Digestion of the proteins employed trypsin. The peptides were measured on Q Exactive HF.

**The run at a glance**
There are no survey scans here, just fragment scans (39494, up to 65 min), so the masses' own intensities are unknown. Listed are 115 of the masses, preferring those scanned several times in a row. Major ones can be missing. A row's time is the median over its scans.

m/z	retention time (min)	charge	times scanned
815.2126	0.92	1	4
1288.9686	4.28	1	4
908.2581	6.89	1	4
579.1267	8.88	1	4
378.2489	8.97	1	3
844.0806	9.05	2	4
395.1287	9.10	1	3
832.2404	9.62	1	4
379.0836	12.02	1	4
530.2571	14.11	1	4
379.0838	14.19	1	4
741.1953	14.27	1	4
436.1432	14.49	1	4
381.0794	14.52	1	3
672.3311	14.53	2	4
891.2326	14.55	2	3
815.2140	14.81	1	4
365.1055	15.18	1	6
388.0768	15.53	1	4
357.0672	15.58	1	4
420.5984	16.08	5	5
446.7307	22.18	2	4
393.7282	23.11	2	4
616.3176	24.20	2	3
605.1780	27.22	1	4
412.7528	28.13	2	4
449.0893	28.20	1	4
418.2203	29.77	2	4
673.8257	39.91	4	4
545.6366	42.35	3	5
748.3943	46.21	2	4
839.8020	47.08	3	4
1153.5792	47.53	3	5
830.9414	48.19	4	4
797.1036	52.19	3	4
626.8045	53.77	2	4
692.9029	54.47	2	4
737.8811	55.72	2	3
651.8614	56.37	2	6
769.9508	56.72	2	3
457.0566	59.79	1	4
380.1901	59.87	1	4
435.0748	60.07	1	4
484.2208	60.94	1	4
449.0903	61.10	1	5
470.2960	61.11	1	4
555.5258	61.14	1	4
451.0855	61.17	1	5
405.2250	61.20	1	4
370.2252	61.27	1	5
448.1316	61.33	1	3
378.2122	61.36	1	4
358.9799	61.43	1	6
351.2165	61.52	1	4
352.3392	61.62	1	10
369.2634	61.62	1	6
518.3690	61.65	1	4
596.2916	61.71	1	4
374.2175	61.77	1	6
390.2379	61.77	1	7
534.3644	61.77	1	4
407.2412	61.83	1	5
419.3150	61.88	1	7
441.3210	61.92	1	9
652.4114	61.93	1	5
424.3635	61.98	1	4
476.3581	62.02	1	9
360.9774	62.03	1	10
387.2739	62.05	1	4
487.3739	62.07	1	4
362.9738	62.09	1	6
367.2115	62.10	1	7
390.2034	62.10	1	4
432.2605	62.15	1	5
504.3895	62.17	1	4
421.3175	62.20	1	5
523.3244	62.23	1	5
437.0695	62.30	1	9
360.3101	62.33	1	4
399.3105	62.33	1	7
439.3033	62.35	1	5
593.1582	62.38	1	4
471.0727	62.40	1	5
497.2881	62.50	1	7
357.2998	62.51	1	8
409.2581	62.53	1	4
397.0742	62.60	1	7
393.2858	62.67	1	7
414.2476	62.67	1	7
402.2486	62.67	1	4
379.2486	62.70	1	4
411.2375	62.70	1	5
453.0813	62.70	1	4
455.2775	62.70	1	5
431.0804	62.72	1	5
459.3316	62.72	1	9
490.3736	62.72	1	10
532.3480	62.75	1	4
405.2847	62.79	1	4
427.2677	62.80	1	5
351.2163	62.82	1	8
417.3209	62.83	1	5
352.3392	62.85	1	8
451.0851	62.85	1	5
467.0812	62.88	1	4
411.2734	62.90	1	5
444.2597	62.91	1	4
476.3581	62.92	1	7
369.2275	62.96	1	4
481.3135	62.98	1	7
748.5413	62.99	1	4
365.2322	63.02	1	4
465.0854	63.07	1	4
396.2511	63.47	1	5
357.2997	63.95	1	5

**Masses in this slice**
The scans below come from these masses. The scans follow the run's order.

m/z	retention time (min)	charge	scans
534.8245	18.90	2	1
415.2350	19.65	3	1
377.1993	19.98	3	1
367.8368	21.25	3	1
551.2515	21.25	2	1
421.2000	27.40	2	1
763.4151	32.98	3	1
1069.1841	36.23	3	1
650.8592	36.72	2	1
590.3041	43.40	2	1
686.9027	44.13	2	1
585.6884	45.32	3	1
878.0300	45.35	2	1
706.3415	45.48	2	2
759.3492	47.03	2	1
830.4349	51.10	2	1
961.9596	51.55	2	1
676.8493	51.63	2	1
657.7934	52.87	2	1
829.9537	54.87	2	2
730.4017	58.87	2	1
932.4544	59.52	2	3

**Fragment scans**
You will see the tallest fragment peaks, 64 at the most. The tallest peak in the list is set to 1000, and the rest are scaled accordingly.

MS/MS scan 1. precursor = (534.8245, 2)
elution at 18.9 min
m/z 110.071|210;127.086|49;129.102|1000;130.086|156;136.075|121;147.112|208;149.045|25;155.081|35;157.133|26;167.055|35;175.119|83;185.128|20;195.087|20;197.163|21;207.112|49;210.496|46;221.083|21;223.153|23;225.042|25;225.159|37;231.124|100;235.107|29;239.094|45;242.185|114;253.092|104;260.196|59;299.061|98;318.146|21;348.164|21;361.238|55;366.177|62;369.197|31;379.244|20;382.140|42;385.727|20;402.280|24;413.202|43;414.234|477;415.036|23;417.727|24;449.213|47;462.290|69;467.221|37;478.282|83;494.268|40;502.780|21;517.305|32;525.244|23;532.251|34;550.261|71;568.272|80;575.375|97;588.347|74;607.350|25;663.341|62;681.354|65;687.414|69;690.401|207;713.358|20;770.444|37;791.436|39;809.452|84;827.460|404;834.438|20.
Annotated peaks:
- imm(H), 110.07
- y1-H2O, 129.10
- y1-NH3, 130.09
- y1, 147.11
- b2-NH3, 225.16
- b2, 242.19
- int(HD), 253.09
- y2, 260.20
- int(HDI), 366.18
- b3, 379.24
- y7++, 414.23
- y4, 462.29
- int(HDIT), 467.22
- y8++, 478.28
- b4, 494.27
- y5, 575.38
- b5, 607.35
- y6, 690.40
- b7-H2O, 791.44
- b7, 809.45
- y7, 827.46
Proposed sequence: LKHDITTLK
Estimated confidence: 99%
Competing matches: none in contention

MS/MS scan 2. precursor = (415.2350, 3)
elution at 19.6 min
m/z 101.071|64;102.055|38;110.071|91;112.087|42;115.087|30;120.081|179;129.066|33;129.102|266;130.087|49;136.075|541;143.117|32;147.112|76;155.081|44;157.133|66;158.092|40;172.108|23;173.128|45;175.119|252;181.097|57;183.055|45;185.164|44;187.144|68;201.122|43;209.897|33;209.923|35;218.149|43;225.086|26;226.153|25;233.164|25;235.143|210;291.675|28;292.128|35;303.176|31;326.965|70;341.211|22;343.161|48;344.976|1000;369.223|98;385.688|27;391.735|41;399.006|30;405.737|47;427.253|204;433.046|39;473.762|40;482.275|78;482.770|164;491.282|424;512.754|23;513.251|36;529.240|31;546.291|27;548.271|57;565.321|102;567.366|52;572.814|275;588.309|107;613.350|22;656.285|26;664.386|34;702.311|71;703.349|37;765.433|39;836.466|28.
Annotated peaks:
- imm(Q), 101.07
- imm(R-NH3), 112.09
- imm(Y), 136.08
- y1-NH3, 158.09
- int(TV-CO), 173.13
- y1, 175.12
- int(TV), 201.12
- a2, 235.14
- y5++, 291.68
- int(YQ), 292.13
- y6++, 341.21
- y3, 369.22
- y7++, 391.74
- y8++, 427.25
- y9-H2O++, 482.28
- y9-NH3++, 482.77
- y9++, 491.28
- y5-NH3, 565.32
- y10++, 572.81
- y6-NH3, 664.39
- y7-NH3, 765.43
- y8-NH3, 836.47
Proposed sequence: VYQATVGRPPR
Estimated confidence: 99%
Competing matches: none in contention

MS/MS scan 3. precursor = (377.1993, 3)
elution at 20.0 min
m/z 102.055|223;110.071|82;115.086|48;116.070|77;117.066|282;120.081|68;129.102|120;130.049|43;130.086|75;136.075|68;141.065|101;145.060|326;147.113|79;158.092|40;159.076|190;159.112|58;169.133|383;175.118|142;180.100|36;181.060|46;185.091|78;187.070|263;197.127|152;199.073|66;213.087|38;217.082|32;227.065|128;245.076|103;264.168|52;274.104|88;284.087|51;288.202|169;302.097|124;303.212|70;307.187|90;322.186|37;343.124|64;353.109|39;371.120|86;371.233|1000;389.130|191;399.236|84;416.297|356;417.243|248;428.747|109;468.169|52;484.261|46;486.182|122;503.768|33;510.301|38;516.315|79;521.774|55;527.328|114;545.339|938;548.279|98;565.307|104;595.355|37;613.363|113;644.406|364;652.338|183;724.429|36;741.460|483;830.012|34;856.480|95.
Annotated peaks:
- imm(E), 102.06
- a2, 117.07
- y1-H2O, 129.10
- y1-NH3, 130.09
- b2, 145.06
- y1, 147.11
- int(GE-CO), 159.08
- int(PV-CO), 169.13
- int(DP-CO), 185.09
- int(GE), 187.07
- int(PV), 197.13
- int(DP), 213.09
- int(ED-CO), 217.08
- int(ED-H2O), 227.07
- int(ED), 245.08
- y4-H2O++, 264.17
- b3, 274.10
- int(GED-H2O), 284.09
- int(GED), 302.10
- y2, 303.21
- b4-H2O, 371.12
- y6++, 371.23
- b4, 389.13
- int(EIR), 399.24
- y3, 416.30
- y7++, 428.75
- b5-H2O, 468.17
- y8-H2O++, 484.26
- b5, 486.18
- y9++, 521.77
- y4-H2O, 527.33
- y4, 545.34
- int(PVEIR), 595.36
- y5, 644.41
- y6-NH3, 724.43
- y6, 741.46
- y7, 856.48
Proposed sequence: SGEDPVEIRK
Estimated confidence: 99%
Competing matches: none in contention

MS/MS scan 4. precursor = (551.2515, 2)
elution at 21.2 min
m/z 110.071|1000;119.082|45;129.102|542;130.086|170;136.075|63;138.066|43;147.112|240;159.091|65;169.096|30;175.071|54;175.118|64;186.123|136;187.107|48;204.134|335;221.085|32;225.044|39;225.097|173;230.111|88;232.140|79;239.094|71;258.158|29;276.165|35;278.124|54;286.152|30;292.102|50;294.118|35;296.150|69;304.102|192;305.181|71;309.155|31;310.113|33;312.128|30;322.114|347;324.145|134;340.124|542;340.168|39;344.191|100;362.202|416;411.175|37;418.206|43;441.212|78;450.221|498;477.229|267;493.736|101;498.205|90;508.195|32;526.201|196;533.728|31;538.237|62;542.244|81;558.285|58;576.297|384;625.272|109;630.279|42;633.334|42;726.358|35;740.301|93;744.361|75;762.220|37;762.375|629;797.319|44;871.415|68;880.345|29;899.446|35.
Annotated peaks:
- imm(H), 110.07
- y1-H2O, 129.10
- y1-NH3, 130.09
- y1, 147.11
- imm(W), 159.09
- a2, 175.07
- y2-H2O, 186.12
- y2-NH3, 187.11
- y2, 204.13
- int(SH), 225.10
- y5-H2O++, 230.11
- int(WV-CO), 258.16
- int(WV), 286.15
- int(HW-CO), 296.15
- y3, 305.18
- a3, 312.13
- b3-H2O, 322.11
- int(HW), 324.15
- b3, 340.12
- y4-H2O, 344.19
- y4, 362.20
- int(SHW), 411.18
- y8-H2O++, 441.21
- y8++, 450.22
- y5, 477.23
- y9++, 493.74
- a4, 498.21
- b4-H2O, 508.20
- b4, 526.20
- int(HWVD), 538.24
- parent-H2O++, 542.24
- y6-H2O, 558.29
- y6, 576.30
- b5, 625.27
- b6, 740.30
- y7-H2O, 744.36
- y7, 762.38
- b7, 797.32
Proposed sequence: DSHWVDGTGK
Estimated confidence: 99%
Competing matches: none in contention

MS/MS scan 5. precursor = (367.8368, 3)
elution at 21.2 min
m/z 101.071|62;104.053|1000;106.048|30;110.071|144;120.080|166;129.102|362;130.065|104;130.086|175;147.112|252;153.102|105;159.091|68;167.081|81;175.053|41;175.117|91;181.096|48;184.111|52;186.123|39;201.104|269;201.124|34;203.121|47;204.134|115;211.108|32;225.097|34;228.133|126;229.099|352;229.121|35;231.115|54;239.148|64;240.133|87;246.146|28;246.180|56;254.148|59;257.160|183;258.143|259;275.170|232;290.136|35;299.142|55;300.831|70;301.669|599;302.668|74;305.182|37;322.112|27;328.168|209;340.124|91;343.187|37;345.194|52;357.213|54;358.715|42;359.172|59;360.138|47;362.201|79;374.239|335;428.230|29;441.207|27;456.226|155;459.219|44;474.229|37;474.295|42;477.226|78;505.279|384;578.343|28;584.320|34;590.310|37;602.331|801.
The same neutral mass as scan 4, at another charge and at about the same time. Recurring here: scan 4's b3, y1, y2, y3, y4 and y5.
Annotated peaks:
- imm(H), 110.07
- y1-H2O, 129.10
- y1-NH3, 130.09
- y1, 147.11
- imm(W), 159.09
- y2-H2O, 186.12
- y2, 204.13
- y3, 305.18
- b3-H2O, 322.11
- b3, 340.12
- y4, 362.20
- y5-H2O, 459.22
- y5, 477.23
Proposed sequence: DSHWVDGTGK
Estimated confidence: 90%
Competing matches: none in contention

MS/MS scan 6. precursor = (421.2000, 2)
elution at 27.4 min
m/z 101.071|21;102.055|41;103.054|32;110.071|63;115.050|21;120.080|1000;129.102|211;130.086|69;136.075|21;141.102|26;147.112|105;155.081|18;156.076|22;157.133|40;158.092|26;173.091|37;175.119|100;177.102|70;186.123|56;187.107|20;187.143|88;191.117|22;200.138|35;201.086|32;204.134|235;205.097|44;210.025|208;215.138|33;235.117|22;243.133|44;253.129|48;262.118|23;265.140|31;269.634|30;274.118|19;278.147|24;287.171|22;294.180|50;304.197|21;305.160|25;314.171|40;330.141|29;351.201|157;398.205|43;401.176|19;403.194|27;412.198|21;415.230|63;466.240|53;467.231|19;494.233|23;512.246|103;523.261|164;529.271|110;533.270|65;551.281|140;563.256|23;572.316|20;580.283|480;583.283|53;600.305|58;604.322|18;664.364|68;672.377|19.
Annotated peaks:
- imm(F), 120.08
- imm(Y), 136.08
- y1-NH3, 158.09
- y1, 175.12
- b2, 262.12
- parent-H2O++, 412.20
- y4, 466.24
- y5, 523.26
- y6-NH3, 563.26
- y6, 580.28
Proposed sequence: FNGGGYAR
Estimated confidence: 95%
Competing matches: none in contention

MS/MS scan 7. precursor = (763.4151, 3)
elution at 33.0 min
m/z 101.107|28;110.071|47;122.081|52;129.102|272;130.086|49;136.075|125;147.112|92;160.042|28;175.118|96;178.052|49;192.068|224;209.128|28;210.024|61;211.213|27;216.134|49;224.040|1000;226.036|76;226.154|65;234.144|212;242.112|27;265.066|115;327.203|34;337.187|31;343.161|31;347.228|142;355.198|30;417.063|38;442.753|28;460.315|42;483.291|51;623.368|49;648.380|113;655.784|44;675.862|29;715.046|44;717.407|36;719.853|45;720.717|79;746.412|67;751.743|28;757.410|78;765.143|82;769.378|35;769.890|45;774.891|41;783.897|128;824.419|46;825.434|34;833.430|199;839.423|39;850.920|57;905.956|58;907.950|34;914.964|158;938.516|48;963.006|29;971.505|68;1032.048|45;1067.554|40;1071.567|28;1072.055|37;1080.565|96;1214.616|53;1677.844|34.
Annotated peaks:
- a1, 101.11
- imm(H), 110.07
- y1-H2O, 129.10
- y1-NH3, 130.09
- imm(Y), 136.08
- y1, 147.11
- b2-NH3, 209.13
- y2-H2O, 216.13
- b2, 226.15
- y2, 234.14
- int(PGS), 242.11
- y3, 347.23
- int(PGSI), 355.20
- y4, 460.32
- b5, 483.29
- y5, 623.37
- b12++, 675.86
- y19+++, 720.72
- parent-H2O+++, 757.41
- b14-H2O++, 774.89
- b14++, 783.90
- b15-H2O++, 824.42
- b15++, 833.43
- y14++, 839.42
- b16-H2O++, 905.96
- b16++, 914.96
- y8, 938.52
- b17++, 971.51
- y18++, 1032.05
- y9, 1067.55
- b19++, 1071.57
- y19-NH3++, 1072.06
- y19++, 1080.57
- y10, 1214.62
- y14, 1677.84
Proposed sequence: KPGSIKPHTQFESEVYILSK
Estimated confidence: 99%
Competing matches: none in contention

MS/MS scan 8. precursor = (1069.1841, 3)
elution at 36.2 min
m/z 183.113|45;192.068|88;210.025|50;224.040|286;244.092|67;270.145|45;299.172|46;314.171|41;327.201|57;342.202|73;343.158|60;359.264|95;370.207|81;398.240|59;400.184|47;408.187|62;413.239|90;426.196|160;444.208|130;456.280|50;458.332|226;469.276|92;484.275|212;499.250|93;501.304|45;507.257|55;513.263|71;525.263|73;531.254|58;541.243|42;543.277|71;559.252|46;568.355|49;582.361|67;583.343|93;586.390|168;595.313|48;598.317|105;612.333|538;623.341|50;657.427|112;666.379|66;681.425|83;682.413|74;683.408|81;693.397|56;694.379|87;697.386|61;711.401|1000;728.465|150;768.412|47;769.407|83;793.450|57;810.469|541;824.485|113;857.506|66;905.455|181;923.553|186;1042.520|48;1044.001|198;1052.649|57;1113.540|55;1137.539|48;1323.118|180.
Annotated peaks: nothing assigned
Proposed sequence: no peptide assigned

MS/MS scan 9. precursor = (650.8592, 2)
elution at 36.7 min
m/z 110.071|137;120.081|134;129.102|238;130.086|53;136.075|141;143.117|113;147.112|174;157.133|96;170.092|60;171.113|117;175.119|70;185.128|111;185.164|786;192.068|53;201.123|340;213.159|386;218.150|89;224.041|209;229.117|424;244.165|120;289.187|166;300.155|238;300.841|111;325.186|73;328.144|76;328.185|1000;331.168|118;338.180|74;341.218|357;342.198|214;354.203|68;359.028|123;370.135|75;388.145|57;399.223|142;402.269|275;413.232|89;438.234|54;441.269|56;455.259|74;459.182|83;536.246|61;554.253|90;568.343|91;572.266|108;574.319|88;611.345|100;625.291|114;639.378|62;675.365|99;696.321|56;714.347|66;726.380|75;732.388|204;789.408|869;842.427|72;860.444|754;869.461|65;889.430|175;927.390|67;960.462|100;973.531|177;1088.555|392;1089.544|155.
Annotated peaks:
- y1-H2O, 129.10
- y1-NH3, 130.09
- y1, 147.11
- int(LA-CO), 157.13
- int(LA), 185.13
- a2, 185.16
- y2-NH3, 201.12
- b2, 213.16
- y2, 218.15
- int(LD), 229.12
- y3, 289.19
- int(DLA), 300.16
- b3, 328.19
- int(LDL), 342.20
- y4, 402.27
- b4, 441.27
- y6, 574.32
- y7, 675.37
- y8, 732.39
- y9, 789.41
- y10-H2O, 842.43
- y10, 860.44
- y11, 973.53
- y12, 1088.56
Proposed sequence: VLDLAGGTGDLAAK
Estimated confidence: 85%
Competing matches: VLDIAGGTGDLAAK (prob. 15%)
I/L variants: identical fragment masses.

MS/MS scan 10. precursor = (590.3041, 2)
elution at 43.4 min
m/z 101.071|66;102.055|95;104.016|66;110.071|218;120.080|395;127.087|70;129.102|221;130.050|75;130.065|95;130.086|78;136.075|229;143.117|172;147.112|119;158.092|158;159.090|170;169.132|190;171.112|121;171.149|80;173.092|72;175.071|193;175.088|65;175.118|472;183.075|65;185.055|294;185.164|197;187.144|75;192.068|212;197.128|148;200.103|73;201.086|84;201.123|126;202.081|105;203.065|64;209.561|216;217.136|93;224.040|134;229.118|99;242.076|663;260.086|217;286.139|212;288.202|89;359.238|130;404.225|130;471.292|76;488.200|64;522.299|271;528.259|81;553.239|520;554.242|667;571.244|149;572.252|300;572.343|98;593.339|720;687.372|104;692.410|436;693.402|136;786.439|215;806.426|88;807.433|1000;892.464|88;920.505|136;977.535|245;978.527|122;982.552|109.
Annotated peaks:
- imm(Y), 136.08
- int(GL-CO), 143.12
- y1-NH3, 158.09
- int(GL), 171.11
- a2, 175.07
- y1, 175.12
- b2-H2O, 185.06
- int(LD-CO), 201.12
- b2, 203.07
- int(LD), 229.12
- b3-H2O, 242.08
- b3, 260.09
- int(GLD), 286.14
- y2, 288.20
- y3, 359.24
- y7++, 404.23
- b5, 488.20
- y4, 522.30
- y5, 593.34
- y6, 692.41
- y7, 807.43
- y9, 977.54
Proposed sequence: DSGLDVAYALR
Estimated confidence: 99%
Competing matches: none in contention

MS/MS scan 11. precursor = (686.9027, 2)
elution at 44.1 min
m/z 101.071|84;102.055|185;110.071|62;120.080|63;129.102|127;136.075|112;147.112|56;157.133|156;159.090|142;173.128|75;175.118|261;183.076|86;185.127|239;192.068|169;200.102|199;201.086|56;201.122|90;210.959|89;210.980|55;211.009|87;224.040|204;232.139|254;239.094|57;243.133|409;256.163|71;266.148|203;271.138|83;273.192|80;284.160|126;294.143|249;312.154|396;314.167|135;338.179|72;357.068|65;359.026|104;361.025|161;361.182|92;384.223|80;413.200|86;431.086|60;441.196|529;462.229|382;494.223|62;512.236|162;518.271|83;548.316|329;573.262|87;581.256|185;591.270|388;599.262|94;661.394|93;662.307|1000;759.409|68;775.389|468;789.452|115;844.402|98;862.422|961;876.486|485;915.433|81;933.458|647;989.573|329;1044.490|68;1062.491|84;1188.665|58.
Annotated peaks:
- imm(Q), 101.07
- imm(Y), 136.08
- a2, 157.13
- y1, 175.12
- b2, 185.13
- b3, 256.16
- y2, 338.18
- b4, 384.22
- y4, 548.32
- y5, 661.39
- y6, 789.45
- y7, 876.49
- y8, 989.57
- y10, 1188.67
Proposed sequence: LAAQLSQLPLYR
Estimated confidence: 99%
Competing matches: none in contention

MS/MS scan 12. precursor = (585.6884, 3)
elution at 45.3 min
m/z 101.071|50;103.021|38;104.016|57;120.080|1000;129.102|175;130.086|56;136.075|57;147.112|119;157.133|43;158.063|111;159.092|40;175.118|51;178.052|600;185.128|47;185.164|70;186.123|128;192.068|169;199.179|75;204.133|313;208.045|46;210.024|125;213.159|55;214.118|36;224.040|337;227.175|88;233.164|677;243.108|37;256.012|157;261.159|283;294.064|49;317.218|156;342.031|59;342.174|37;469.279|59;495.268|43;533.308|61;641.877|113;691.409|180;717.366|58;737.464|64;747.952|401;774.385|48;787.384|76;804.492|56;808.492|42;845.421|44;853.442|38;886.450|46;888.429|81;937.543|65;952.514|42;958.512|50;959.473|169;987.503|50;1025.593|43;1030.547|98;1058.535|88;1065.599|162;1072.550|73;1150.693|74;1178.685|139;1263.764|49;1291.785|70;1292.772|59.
Annotated peaks:
- imm(Q), 101.07
- imm(F), 120.08
- y1-H2O, 129.10
- y1-NH3, 130.09
- y1, 147.11
- int(LV-CO), 185.16
- y2-H2O, 186.12
- int(LL-CO), 199.18
- y2, 204.13
- int(LV), 213.16
- int(LL), 227.18
- a2, 233.16
- b2, 261.16
- y3, 317.22
- y12++, 641.88
- y13++, 691.41
- y14++, 747.95
- y15++, 804.49
- y10, 1025.59
Proposed sequence: FLLVTRPAVAEQLIGK
Estimated confidence: 99%
Competing matches: none in contention

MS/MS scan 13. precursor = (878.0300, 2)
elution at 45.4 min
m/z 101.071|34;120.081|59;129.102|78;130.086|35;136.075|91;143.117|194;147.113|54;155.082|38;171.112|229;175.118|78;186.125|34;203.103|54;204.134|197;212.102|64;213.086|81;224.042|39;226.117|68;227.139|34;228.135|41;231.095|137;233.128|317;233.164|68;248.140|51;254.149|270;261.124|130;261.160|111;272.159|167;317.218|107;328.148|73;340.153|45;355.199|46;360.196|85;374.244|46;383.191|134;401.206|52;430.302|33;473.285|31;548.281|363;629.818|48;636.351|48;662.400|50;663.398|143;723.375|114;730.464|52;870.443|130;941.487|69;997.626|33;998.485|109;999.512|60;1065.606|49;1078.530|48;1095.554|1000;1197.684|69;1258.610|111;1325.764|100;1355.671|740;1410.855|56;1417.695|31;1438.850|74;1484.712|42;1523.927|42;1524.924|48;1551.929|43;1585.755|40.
Same neutral mass as scan 12, at another charge and at about the same time. Shared peaks include scan 12's b2, y1, y2 and y3.
Annotated peaks:
- imm(Q), 101.07
- imm(F), 120.08
- y1-H2O, 129.10
- y1-NH3, 130.09
- y1, 147.11
- y2-H2O, 186.13
- y2, 204.13
- a2, 233.16
- b2, 261.16
- y3, 317.22
- b3, 374.24
- y4, 430.30
- b6, 730.46
- b9, 997.63
- b11, 1197.68
- b12, 1325.76
- a13, 1410.86
- b13, 1438.85
- a14, 1523.93
- a14 M+1, 1524.92
- b14, 1551.93
Proposed sequence: FLLVTRPAVAEQLIGK
Estimated confidence: 99%
Competing matches: none in contention
Another precursor seems to contribute: AVTEPYPGAFSYLGQR, 2+, precursor 878.44. Ions: b2 171.11, y1 175.12, b3 272.16, y3 360.20, b4 401.21, y4 473.29, y5 636.35, y6 723.38, y7 870.44, y8 941.49, y10 1095.55, y12 1355.67, y13 1484.71

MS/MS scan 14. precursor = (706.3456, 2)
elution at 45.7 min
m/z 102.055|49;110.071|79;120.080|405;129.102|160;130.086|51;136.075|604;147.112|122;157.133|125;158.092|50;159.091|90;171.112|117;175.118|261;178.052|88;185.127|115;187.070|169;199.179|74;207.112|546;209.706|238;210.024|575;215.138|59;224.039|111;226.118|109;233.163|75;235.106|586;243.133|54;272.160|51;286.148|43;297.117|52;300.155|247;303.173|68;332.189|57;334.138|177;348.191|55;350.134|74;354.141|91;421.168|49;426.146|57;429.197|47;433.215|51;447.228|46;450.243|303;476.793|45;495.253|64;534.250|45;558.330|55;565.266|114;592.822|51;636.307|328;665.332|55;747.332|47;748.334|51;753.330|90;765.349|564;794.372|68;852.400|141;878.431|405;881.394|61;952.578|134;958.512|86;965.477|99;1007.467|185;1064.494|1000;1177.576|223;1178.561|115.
Annotated peaks:
- imm(E), 102.06
- imm(F), 120.08
- imm(Y), 136.08
- int(AI-CO), 157.13
- y1-NH3, 158.09
- int(IG), 171.11
- y1, 175.12
- int(AI), 185.13
- int(GE), 187.07
- a2, 207.11
- int(EI-CO), 215.14
- b2, 235.11
- int(EI), 243.13
- y2-NH3, 286.15
- int(IGE), 300.16
- y2, 303.17
- int(ADF), 334.14
- b3, 348.19
- int(GEIE), 429.20
- y3-NH3, 433.22
- y3, 450.24
- b5, 534.25
- y4, 565.27
- y5, 636.31
- y6-H2O, 747.33
- y6, 765.35
- y7, 878.43
- y8, 1007.47
- y9, 1064.49
- y10, 1177.58
Proposed sequence: YAIGEIEADFQR
Estimated confidence: 99%
Competing matches: none in contention

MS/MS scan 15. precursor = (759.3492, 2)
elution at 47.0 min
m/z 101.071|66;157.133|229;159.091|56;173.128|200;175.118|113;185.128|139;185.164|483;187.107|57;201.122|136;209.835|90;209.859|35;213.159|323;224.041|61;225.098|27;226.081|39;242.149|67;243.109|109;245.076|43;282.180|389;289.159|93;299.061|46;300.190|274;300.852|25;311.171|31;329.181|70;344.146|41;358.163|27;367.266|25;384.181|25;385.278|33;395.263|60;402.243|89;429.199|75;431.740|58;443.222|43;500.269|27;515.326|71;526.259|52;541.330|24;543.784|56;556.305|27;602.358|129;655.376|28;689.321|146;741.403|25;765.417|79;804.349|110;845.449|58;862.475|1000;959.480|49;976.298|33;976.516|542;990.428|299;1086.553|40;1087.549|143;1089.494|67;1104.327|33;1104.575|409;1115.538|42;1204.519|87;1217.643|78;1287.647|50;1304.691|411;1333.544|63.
Annotated peaks:
- a2, 157.13
- imm(W), 159.09
- y1, 175.12
- b2, 185.13
- b4, 429.20
- y4, 526.26
- y5, 689.32
- y6, 804.35
- y7, 990.43
- y8, 1089.49
- y9, 1204.52
Proposed sequence: ALEDVWDYSYTR
Estimated confidence: 99%
Competing matches: none in contention
Another precursor seems to contribute: IVSIQNPYSLLNR, 2+, precursor 758.92. Ions: b2 213.16, y2 289.16, b3 300.19, y3 402.24, y4 515.33, b5 541.33, y5 602.36, b6 655.38, y6 765.42, y7 862.48, y8 976.52, y9 1104.58, y11 1304.69

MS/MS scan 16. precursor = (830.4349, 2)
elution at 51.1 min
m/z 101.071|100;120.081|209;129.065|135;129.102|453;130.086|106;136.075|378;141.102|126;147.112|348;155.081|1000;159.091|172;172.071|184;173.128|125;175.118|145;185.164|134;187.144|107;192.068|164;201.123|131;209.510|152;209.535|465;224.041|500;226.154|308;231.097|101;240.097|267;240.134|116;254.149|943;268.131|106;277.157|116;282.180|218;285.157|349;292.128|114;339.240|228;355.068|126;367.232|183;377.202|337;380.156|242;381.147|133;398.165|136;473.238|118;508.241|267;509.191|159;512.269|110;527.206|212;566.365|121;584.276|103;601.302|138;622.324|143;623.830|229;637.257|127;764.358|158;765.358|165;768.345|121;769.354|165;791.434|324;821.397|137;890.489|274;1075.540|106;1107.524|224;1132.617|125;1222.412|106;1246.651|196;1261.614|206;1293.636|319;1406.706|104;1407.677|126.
Annotated peaks:
- imm(Q), 101.07
- y1-H2O, 129.10
- y1-NH3, 130.09
- imm(Y), 136.08
- y1, 147.11
- b2, 155.08
- a3, 226.15
- b3, 254.15
- a4, 339.24
- b4, 367.23
- y3, 473.24
- y4, 601.30
- y5, 764.36
- y8, 1107.52
- y10, 1293.64
- y11, 1406.71
Proposed sequence: PGVISVTEIYQYYK
Estimated confidence: 99%
Competing matches: none in contention

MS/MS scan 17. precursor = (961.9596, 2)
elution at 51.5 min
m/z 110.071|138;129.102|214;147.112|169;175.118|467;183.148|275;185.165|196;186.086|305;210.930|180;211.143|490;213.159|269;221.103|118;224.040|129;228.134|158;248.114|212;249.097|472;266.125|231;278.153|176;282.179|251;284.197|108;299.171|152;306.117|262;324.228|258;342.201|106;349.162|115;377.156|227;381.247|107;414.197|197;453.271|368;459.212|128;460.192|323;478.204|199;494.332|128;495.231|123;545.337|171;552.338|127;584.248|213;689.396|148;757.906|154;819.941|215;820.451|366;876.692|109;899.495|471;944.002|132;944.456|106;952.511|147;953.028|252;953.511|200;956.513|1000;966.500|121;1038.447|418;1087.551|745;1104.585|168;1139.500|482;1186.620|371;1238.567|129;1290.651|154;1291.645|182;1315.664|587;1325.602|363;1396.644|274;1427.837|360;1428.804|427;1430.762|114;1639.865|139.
Annotated peaks:
- y1, 175.12
- b2, 186.09
- b3, 299.17
- b4, 414.20
- y4, 584.25
- y8, 1038.45
- y9, 1139.50
- y10, 1238.57
- y11, 1325.60
- y12, 1396.64
Proposed sequence: ANLDLASVTPELDMYDR
Estimated confidence: 99%
Competing matches: none in contention
Another precursor seems to contribute: LVAPLIEVMGPAADELKR, 2+, precursor 961.55. Ions: b2 213.16, b3 284.20, b4 381.25, b5 494.33, y4 545.34, y8 899.50, y9 956.51, y10 1087.55, y11 1186.62, y12 1315.66

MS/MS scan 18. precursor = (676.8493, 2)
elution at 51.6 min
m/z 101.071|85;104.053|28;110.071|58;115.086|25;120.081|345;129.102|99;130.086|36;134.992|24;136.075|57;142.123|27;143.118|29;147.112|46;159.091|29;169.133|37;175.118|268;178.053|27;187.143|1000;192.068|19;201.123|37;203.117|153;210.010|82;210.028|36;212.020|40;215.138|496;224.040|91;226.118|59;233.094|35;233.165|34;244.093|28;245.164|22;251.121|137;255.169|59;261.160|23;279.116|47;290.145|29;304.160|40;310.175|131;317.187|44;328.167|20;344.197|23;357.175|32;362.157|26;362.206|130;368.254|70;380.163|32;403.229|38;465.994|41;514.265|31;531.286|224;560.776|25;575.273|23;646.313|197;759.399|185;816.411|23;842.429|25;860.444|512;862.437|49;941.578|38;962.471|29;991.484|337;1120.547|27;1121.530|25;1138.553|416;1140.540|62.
Annotated peaks:
- imm(Q), 101.07
- imm(M), 104.05
- imm(F), 120.08
- y1, 175.12
- a2, 187.14
- b2, 215.14
- int(MT), 233.09
- int(LF-CO), 233.17
- int(DQ), 244.09
- int(FM-CO), 251.12
- int(LF), 261.16
- int(FM), 279.12
- y2, 290.15
- b3-H2O, 344.20
- int(LDQ), 357.18
- b3, 362.21
- int(FMT), 380.16
- y3, 403.23
- y4-NH3, 514.27
- y4, 531.29
- y9-H2O++, 560.78
- y5, 646.31
- y6, 759.40
- y7-H2O, 842.43
- y7, 860.44
- y8, 991.48
- y9-H2O, 1120.55
- y9-NH3, 1121.53
- y9, 1138.55
Proposed sequence: TLFMTLDQLDR
Estimated confidence: 99%
Competing matches: none in contention

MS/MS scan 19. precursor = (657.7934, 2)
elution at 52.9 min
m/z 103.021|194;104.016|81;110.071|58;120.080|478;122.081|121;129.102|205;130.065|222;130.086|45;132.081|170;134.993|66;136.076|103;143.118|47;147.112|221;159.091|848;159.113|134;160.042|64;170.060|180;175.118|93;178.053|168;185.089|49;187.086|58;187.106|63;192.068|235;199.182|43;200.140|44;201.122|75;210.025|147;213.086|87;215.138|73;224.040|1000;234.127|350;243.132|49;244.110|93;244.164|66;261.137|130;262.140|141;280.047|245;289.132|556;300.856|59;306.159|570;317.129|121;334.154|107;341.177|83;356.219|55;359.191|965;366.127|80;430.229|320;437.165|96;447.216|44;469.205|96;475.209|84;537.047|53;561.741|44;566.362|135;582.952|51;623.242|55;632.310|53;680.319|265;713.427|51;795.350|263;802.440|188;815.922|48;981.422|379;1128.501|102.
Annotated peaks:
- imm(F), 120.08
- y1-H2O, 129.10
- y1-NH3, 130.09
- imm(Y), 136.08
- y1, 147.11
- imm(W), 159.09
- int(PD), 213.09
- y2, 262.14
- a2, 306.16
- b2, 334.15
- y3-H2O, 341.18
- y3, 359.19
- int(DSY), 366.13
- y4, 430.23
- int(DSYA), 437.17
- y6, 680.32
- y7, 795.35
- y8, 981.42
- y9, 1128.50
Proposed sequence: WFWDSYAPDK
Estimated confidence: 99%
Competing matches: none in contention

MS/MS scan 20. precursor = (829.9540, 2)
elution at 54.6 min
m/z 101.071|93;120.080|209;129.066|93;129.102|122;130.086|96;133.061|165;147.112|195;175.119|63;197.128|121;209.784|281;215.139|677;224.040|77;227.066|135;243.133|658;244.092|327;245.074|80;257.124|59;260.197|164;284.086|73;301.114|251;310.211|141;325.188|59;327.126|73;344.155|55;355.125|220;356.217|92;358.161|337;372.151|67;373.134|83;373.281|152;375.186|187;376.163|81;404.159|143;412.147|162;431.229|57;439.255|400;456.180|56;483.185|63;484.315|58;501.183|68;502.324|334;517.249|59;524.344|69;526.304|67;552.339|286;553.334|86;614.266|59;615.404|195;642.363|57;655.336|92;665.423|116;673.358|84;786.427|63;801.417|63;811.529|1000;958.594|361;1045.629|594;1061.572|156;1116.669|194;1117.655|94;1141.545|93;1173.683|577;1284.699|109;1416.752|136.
Annotated peaks:
- imm(Q), 101.07
- imm(F), 120.08
- int(GA), 129.07
- y1-H2O, 129.10
- y1-NH3, 130.09
- y1, 147.11
- int(PV), 197.13
- a2, 215.14
- int(ED-H2O), 227.07
- b2, 243.13
- int(DQ), 244.09
- int(ED), 245.07
- int(QGA), 257.12
- y2, 260.20
- int(DQG), 301.11
- int(PVI), 310.21
- int(QGAS), 344.16
- int(EDQ-H2O), 355.13
- int(IEI), 356.22
- b3, 358.16
- int(DQGA), 372.15
- int(EDQ), 373.13
- y3, 373.28
- int(SFPV), 431.23
- int(PVIE), 439.26
- y4-H2O, 484.32
- y4, 502.32
- int(PVIEI), 552.34
- y5, 615.40
- y12-H2O++, 642.36
- int(PVIEIL), 665.42
- y7, 811.53
- y8, 958.59
- y9, 1045.63
- y10, 1116.67
- y11, 1173.68
Proposed sequence: IEDQGASFPVIEILK
Estimated confidence: 99%
Competing matches: none in contention

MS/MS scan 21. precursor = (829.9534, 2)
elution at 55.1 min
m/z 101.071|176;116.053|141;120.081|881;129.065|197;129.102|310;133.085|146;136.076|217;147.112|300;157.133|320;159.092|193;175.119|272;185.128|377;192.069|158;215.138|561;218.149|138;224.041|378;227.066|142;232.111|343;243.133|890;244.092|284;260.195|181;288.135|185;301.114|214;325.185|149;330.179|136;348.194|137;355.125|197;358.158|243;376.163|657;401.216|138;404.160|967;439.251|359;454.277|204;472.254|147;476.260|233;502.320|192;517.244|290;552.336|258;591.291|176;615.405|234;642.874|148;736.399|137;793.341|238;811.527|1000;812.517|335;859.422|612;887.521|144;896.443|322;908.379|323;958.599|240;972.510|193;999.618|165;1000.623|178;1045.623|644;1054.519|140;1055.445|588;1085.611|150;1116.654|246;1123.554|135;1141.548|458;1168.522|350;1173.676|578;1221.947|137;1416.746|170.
Same precursor as scan 20. Recurring here: scan 20's y2, y4, y5, y7, y8, y9, y10 and y11.
Annotated peaks:
- imm(Q), 101.07
- imm(F), 120.08
- y1-H2O, 129.10
- y1, 147.11
- a2, 215.14
- b2, 243.13
- y2, 260.20
- int(DQG), 301.11
- b3, 358.16
- int(PVIE), 439.25
- y4, 502.32
- int(PVIEI), 552.34
- y5, 615.41
- y7, 811.53
- y8, 958.60
- y9, 1045.62
- y10, 1116.65
- y11, 1173.68
- y13, 1416.75
Proposed sequence: IEDQGASFPVIEILK
Estimated confidence: 99%
Competing matches: none in contention

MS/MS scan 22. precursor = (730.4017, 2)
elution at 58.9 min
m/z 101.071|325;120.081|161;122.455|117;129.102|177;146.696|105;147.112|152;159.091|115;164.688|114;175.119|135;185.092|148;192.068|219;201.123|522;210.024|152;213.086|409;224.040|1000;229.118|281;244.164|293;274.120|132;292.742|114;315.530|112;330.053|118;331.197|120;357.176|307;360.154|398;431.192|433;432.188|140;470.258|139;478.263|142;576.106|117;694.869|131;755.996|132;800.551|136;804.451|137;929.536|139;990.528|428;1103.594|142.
Annotated peaks:
- imm(Q), 101.07
- imm(F), 120.08
- y1-H2O, 129.10
- y1, 147.11
- imm(W), 159.09
- a2, 201.12
- b2, 229.12
- y2, 244.16
- y3, 331.20
- b3, 357.18
- b4, 470.26
- y4, 478.26
- y7, 804.45
- y8, 990.53
Proposed sequence: DLQLWQVVFSPK
Estimated confidence: 98%
Competing matches: none in contention

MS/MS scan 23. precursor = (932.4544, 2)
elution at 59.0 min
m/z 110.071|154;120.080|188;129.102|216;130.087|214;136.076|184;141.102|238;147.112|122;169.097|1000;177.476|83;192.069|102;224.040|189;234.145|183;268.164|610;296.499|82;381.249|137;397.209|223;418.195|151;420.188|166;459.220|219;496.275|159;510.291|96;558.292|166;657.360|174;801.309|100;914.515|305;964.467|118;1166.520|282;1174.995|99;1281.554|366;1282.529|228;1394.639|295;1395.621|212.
Annotated peaks: nothing assigned
Proposed sequence: unassigned

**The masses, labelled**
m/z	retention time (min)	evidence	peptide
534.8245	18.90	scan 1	LKHDITTLK
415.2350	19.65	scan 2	VYQATVGRPPR
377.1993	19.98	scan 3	SGEDPVEIRK
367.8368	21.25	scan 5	DSHWVDGTGK
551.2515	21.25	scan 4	DSHWVDGTGK
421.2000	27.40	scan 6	FNGGGYAR
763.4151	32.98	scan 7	KPGSIKPHTQFESEVYILSK
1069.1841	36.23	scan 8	unlabelled
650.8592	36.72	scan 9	VLDLAGGTGDLAAK
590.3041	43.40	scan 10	DSGLDVAYALR
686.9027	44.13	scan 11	LAAQLSQLPLYR
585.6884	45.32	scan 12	FLLVTRPAVAEQLIGK
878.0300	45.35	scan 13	FLLVTRPAVAEQLIGK
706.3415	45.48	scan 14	YAIGEIEADFQR
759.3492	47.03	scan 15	ALEDVWDYSYTR
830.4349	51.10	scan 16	PGVISVTEIYQYYK
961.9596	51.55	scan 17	ANLDLASVTPELDMYDR
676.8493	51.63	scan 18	TLFMTLDQLDR
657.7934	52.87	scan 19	WFWDSYAPDK
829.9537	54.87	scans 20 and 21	IEDQGASFPVIEILK
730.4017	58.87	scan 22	DLQLWQVVFSPK
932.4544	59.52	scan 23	unlabelled